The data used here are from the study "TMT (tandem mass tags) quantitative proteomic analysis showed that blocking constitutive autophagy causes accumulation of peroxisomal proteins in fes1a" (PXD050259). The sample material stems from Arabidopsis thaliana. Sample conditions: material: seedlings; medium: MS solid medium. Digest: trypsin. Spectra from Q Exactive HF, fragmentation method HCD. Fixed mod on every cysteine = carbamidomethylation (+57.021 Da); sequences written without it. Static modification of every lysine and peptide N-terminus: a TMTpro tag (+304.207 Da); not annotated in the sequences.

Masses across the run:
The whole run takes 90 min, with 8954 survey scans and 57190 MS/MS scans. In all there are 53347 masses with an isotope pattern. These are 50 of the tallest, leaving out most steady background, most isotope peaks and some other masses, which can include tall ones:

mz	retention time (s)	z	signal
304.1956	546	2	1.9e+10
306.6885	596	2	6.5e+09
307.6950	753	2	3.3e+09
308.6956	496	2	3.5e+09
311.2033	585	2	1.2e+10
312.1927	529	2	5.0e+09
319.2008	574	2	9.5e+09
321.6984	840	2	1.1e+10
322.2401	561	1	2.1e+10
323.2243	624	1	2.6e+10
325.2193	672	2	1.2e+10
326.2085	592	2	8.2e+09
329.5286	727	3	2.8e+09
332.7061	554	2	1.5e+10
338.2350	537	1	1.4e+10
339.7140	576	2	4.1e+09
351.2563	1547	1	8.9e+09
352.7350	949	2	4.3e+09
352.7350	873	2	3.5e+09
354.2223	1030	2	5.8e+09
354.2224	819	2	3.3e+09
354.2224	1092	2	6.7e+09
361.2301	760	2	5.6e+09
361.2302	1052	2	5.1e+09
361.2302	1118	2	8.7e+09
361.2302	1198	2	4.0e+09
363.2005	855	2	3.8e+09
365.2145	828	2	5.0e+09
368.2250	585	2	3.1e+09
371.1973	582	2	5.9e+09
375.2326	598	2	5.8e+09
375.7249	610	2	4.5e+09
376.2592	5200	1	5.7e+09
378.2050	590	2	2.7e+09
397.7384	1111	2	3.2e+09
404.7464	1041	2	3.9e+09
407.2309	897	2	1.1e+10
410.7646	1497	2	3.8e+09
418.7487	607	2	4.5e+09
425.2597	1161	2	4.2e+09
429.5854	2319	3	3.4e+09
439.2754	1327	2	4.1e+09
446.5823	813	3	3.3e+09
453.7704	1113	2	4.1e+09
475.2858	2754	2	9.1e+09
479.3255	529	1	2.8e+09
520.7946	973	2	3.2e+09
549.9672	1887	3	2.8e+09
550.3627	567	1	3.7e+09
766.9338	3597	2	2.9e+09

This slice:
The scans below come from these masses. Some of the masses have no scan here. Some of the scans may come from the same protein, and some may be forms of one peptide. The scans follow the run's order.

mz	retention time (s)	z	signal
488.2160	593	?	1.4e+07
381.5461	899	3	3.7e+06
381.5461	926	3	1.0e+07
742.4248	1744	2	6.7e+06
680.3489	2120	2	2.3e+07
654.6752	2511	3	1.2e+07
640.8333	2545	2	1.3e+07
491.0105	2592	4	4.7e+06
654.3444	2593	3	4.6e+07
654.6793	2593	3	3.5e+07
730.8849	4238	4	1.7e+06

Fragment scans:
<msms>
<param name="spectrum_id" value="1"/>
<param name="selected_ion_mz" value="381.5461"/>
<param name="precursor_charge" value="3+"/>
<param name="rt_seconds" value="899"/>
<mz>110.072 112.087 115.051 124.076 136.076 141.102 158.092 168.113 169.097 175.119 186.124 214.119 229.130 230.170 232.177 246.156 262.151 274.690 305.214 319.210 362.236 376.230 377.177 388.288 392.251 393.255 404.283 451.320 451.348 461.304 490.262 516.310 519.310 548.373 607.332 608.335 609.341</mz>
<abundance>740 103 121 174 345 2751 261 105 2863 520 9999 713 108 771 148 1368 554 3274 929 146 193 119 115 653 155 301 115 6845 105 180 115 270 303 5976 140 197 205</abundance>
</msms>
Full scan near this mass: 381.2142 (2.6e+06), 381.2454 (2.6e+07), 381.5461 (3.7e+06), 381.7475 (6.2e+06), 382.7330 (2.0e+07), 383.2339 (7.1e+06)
ID: GPGHIDSR (90%)
Source protein: Insulin-degrading enzyme-like 1, peroxisomal (PXM16, O22941) (or a close relative)
Fragment assignments: 110.072 [H immonium], 112.087 [R-NH3 immonium], 158.092 [y1-NH3], 175.119 [y1], 262.151 [y2], 305.214 [whole tag], 362.236 [b1], 377.177 [y3], 490.262 [y4], 516.310 [b3]

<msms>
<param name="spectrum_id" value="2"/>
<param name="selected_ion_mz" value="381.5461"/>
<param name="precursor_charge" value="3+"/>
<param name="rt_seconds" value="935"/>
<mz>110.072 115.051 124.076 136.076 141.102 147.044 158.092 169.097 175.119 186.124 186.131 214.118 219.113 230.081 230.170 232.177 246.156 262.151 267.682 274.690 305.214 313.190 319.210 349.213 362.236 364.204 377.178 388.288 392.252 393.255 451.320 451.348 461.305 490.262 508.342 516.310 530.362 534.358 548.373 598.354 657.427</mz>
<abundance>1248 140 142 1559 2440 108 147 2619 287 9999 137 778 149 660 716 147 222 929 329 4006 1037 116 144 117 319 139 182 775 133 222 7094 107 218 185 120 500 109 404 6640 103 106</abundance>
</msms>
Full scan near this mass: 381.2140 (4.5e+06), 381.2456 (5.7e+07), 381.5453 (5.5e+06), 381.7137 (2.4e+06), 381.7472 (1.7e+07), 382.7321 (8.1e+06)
Same precursor as scan 1. Shared peaks include scan 1's b1, b3, y1, y2, y3 and y4.
ID: GPGHIDSR (90%)
Source protein: Insulin-degrading enzyme-like 1, peroxisomal (PXM16, O22941) (or a close relative)
Fragment assignments: 110.072 [H immonium], 158.092 [y1-NH3], 175.119 [y1], 262.151 [y2], 305.214 [whole tag], 362.236 [b1], 377.178 [y3], 490.262 [y4], 516.310 [b3]

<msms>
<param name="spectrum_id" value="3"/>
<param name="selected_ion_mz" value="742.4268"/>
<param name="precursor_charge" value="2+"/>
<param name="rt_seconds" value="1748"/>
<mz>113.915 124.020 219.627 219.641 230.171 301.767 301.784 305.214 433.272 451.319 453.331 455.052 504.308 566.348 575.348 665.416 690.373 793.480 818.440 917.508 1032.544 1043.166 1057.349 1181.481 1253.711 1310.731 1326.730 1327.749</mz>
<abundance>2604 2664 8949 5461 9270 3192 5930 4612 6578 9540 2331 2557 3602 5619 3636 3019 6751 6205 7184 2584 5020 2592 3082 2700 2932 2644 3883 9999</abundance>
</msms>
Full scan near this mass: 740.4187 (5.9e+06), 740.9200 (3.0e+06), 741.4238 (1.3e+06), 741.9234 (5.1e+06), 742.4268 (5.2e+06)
ID: QAADQVDK isolated at M+1 (99%)
Source protein: Glutamate synthase 1 [NADH], chloroplastic (GLT1, Q9LV03)
Fragment assignments: 305.214 [whole tag], 433.272 [b1], 451.319 [y1], 504.308 [b2], 566.348 [y2], 575.348 [b3], 665.416 [y3], 690.373 [b4], 793.480 [y4], 818.440 [b5], 917.508 [b6], 1032.544 [b7]

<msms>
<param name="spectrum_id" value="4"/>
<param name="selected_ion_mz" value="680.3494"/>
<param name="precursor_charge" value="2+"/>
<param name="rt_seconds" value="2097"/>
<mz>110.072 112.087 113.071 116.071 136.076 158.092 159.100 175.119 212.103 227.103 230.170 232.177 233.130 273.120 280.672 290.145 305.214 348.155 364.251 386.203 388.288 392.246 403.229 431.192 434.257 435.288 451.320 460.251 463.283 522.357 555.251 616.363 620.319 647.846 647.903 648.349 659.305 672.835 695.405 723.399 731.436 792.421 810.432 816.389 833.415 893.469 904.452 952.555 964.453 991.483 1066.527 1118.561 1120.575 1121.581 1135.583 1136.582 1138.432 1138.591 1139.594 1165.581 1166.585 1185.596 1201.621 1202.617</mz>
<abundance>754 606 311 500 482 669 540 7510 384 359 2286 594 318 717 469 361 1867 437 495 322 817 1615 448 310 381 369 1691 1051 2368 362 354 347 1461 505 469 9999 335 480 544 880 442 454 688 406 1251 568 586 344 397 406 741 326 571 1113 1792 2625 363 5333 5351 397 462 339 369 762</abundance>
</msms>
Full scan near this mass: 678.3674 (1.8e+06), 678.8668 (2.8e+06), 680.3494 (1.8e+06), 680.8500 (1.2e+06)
ID: SAPYSM(+15.99)IDR (99%)
Source protein: UDP-sulfoquinovose synthase, chloroplastic (SQD1, O48917)
Fragment assignments: 112.087 [R-NH3 immonium], 136.076 [Y immonium], 158.092 [y1-NH3], 175.119 [y1], 273.120 [y2-NH3], 290.145 [y2], 305.214 [whole tag], 348.155 [int PYS], 364.251 [a1], 386.203 [y3-NH3], 392.246 [b1], 403.229 [y3], 435.288 [a2], 463.283 [b2], 648.349 [precursor-CH4SO++], 695.405 [a4], 723.399 [b4], 792.421 [b5-H2O], 810.432 [b5], 833.415 [y7-CH4SO], 893.469 [b6-CH4SO], 904.452 [y8-CH4SO], 1121.581 [b8-CH4SO]

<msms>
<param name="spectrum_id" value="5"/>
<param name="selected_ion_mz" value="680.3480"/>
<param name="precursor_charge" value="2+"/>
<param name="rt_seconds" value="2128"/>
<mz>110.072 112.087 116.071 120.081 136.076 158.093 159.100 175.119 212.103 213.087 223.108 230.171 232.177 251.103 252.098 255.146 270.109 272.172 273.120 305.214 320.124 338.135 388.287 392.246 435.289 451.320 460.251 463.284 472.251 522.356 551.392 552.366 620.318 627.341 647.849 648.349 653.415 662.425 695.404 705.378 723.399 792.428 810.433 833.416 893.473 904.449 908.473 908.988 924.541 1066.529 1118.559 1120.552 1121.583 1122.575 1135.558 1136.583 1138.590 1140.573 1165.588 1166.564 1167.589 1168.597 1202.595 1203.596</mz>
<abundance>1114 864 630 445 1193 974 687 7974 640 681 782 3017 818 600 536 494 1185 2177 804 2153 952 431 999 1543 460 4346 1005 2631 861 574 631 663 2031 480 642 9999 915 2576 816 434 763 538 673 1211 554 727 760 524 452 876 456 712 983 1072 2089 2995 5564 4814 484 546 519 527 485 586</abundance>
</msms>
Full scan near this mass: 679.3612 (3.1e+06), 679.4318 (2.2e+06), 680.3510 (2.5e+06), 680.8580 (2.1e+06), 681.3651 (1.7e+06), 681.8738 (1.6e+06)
The same precursor as scan 4. The peaks in common include that scan's b1, b2, b4, b5 and y1.
ID: SAPYSM(+15.99)IDR (99%)
Source protein: UDP-sulfoquinovose synthase, chloroplastic (SQD1, O48917)
Fragment assignments: 112.087 [R-NH3 immonium], 136.076 [Y immonium], 158.093 [y1-NH3], 175.119 [y1], 273.120 [y2-NH3], 305.214 [whole tag], 392.246 [b1], 435.289 [a2], 463.284 [b2], 648.349 [precursor-CH4SO++], 695.404 [a4], 723.399 [b4], 792.428 [b5-H2O], 810.433 [b5], 833.416 [y7-CH4SO], 893.473 [b6-CH4SO], 904.449 [y8-CH4SO], 1121.583 [b8-CH4SO]

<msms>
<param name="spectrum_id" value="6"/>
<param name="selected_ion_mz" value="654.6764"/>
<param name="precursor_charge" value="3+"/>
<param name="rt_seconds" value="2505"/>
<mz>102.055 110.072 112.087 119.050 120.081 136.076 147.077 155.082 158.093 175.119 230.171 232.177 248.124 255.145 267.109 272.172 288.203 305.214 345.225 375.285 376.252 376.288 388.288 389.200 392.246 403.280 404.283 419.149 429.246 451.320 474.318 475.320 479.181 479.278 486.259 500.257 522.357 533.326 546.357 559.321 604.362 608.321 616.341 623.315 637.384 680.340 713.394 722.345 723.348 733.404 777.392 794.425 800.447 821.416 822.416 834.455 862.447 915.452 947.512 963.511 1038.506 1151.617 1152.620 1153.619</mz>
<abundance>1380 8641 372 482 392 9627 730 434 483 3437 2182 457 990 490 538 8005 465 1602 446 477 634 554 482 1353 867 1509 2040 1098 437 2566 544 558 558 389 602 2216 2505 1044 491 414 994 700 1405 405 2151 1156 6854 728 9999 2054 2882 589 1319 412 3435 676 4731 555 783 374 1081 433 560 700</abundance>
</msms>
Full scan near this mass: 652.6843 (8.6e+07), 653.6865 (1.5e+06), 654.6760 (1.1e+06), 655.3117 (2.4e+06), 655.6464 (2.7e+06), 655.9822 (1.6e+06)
ID: VEAEEHYYN(+0.98)AK (99%)
Source protein: UDP-sulfoquinovose synthase, chloroplastic (SQD1, O48917)
Fragment assignments: 102.055 [E immonium], 110.072 [H immonium], 136.076 [Y immonium], 305.214 [whole tag], 376.288 [a1], 404.283 [b1], 451.320 [y1], 500.257 [b6++], 522.357 [y2], 533.326 [b2], 604.362 [b3], 637.384 [y3], 733.404 [b4], 800.447 [y4], 834.455 [a5], 862.447 [b5], 963.511 [y5]

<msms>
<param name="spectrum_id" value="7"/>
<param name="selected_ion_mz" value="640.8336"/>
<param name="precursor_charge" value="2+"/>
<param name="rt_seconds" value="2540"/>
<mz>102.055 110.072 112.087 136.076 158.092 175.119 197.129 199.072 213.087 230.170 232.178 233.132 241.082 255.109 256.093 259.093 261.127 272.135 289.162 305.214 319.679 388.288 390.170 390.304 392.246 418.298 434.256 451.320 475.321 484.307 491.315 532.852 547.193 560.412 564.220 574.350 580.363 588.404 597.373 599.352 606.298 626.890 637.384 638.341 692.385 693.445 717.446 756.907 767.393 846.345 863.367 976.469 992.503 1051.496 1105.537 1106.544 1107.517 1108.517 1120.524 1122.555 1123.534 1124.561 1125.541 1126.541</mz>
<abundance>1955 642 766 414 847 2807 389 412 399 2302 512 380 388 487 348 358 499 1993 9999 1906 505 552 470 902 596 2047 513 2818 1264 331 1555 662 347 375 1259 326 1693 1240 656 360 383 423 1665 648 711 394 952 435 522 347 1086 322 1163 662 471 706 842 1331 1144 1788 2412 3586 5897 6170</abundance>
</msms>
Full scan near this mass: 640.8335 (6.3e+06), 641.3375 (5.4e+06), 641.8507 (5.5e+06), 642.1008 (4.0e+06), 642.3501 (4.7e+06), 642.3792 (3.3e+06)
ID: LGLECDNR (99%)
Source protein: Glutamate synthase 1 [NADH], chloroplastic (GLT1, Q9LV03)
Fragment assignments: 102.055 [E immonium], 112.087 [R-NH3 immonium], 158.092 [y1-NH3], 175.119 [y1], 272.135 [y2-NH3], 289.162 [y2], 305.214 [whole tag], 390.304 [a1], 418.298 [b1], 475.321 [b2], 547.193 [y4-NH3], 560.412 [a3], 564.220 [y4], 588.404 [b3], 717.446 [b4], 846.345 [y7-NH3], 863.367 [y7], 992.503 [b6], 1106.544 [b7]

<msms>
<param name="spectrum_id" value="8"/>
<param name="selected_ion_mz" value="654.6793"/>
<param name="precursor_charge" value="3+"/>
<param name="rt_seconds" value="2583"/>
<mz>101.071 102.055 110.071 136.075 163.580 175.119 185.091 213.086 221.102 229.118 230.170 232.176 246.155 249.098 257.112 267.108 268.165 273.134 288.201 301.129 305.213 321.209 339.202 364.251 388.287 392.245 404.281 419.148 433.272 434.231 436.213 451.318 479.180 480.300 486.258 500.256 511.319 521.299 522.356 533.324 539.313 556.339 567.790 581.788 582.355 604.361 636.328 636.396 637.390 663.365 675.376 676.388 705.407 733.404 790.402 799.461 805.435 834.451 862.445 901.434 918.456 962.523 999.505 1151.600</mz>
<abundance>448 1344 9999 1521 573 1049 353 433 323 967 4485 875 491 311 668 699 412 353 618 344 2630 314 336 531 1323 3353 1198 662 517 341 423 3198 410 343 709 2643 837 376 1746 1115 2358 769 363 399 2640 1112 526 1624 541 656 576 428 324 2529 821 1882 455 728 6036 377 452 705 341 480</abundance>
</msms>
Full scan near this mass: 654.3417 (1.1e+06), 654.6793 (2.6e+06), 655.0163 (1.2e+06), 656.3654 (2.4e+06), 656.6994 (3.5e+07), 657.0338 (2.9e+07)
ID: VEAEEHYYNAK isolated at M+1 (99%)
Source protein: UDP-sulfoquinovose synthase, chloroplastic (SQD1, O48917)
Fragment assignments: 102.055 [E immonium], 110.071 [H immonium], 136.075 [Y immonium], 249.098 [int EH-H2O], 267.108 [int EH], 273.134 [int HY-CO], 301.129 [int HY], 305.213 [whole tag], 404.281 [b1], 451.318 [y1], 500.256 [b6++], 522.356 [y2], 533.324 [b2], 581.788 [b7++], 604.361 [b3], 636.396 [y3], 705.407 [a4], 733.404 [b4], 799.461 [y4], 834.451 [a5], 862.445 [b5], 962.523 [y5], 999.505 [b6]

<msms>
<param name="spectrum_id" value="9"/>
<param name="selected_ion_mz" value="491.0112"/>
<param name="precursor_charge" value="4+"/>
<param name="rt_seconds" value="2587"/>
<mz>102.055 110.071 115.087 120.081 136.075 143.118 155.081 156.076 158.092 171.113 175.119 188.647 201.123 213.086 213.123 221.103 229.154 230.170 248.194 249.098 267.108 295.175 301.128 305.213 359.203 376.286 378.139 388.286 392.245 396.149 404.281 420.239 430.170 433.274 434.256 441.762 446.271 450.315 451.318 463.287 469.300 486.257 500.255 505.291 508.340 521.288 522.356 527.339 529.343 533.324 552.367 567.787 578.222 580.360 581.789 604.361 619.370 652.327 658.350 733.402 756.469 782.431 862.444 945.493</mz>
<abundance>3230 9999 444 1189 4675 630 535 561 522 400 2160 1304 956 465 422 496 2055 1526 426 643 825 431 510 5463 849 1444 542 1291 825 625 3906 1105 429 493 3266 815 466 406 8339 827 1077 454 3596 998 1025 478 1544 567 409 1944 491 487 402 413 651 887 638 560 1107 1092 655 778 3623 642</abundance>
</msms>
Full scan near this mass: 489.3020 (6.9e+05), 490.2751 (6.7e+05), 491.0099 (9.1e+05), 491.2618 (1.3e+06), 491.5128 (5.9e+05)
Relative to scan 6, the neutral mass is about 0.99 Da lighter. The peaks in common include scan 6's b1, b2, b3, b4, b5, b6++, y1 and y2.
ID: VEAEEHYYNAK (99%)
Source protein: UDP-sulfoquinovose synthase, chloroplastic (SQD1, O48917)
Fragment assignments: 102.055 [E immonium], 110.071 [H immonium], 136.075 [Y immonium], 249.098 [int EH-H2O], 267.108 [int EH], 301.128 [int HY], 305.213 [whole tag], 376.286 [a1], 378.139 [int EEH-H2O], 396.149 [int EEH], 404.281 [b1], 430.170 [int EHY], 451.318 [y1], 500.255 [b6++], 522.356 [y2], 533.324 [b2], 581.789 [b7++], 604.361 [b3], 619.370 [y3-NH3], 733.402 [b4], 782.431 [y4-NH3], 862.444 [b5], 945.493 [y5-NH3]

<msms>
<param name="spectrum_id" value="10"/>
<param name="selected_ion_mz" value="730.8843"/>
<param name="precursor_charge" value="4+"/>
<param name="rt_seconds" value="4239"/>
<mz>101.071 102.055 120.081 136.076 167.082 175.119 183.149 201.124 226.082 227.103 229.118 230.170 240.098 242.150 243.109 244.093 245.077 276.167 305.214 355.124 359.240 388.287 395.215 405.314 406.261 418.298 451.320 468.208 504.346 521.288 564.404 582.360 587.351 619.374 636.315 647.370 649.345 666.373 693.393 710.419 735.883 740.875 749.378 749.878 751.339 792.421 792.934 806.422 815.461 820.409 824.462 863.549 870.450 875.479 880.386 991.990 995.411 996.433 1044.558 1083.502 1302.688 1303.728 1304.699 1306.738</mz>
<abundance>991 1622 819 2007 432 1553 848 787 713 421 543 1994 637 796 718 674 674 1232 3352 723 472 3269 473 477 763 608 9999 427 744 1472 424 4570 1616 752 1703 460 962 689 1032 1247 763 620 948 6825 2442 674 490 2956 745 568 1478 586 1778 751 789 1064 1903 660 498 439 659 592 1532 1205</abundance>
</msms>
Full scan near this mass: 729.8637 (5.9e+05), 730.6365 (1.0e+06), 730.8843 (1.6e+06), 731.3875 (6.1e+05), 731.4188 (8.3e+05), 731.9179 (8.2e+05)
ID: TDDDEDAKLQQDLNQMK isolated at M+1 (98%)
Source protein: Glutamate synthase 1 [NADH], chloroplastic (GLT1, Q9LV03)
Fragment assignments: 101.071 [Q immonium], 102.055 [E immonium], 201.124 [int DL-CO], 229.118 [int DL], 242.150 [int LQ], 243.109 [int NQ], 244.093 [int QD], 245.077 [int DE], 305.214 [whole tag], 406.261 [b1], 451.320 [y1], 504.346 [int AK], 521.288 [b2], 582.360 [y2], 619.374 [int DAK], 636.315 [b3], 693.393 [y3-NH3], 710.419 [y3], 740.875 [b8-H2O++], 749.878 [b8++], 751.339 [b4], 806.422 [b9++], 824.462 [y4], 870.450 [b10++], 880.386 [b5], 991.990 [b12++], 995.411 [b6]

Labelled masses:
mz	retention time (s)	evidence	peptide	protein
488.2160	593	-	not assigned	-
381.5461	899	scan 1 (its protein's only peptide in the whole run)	GPGHIDSR	PXM16 (or a close relative) (rests on one peptide)
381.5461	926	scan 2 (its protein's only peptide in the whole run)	GPGHIDSR	PXM16 (or a close relative) (rests on one peptide)
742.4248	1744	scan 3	QAADQVDK isolated at M+1	GLT1
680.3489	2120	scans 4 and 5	SAPYSM(+15.99)IDR	SQD1
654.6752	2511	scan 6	VEAEEHYYN(+0.98)AK	SQD1
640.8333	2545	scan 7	LGLECDNR	GLT1
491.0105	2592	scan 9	VEAEEHYYNAK	SQD1
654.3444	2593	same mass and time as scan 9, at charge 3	VEAEEHYYNAK	SQD1
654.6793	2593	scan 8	VEAEEHYYNAK isolated at M+1	SQD1
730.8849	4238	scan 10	TDDDEDAKLQQDLNQMK isolated at M+1	GLT1

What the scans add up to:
- Scans 3, 7 and 10: 3 peptides of Glutamate synthase 1 [NADH], chloroplastic (GLT1, Q9LV03). These scans cover residues 2128-2135, 2174-2181 and 2186-2202 of its 2208 residues.
- Scans 4, 5, 6, 8 and 9: 2 peptides of UDP-sulfoquinovose synthase, chloroplastic (SQD1, O48917). These scans cover residues 185-193 and 411-421 of its 477 residues.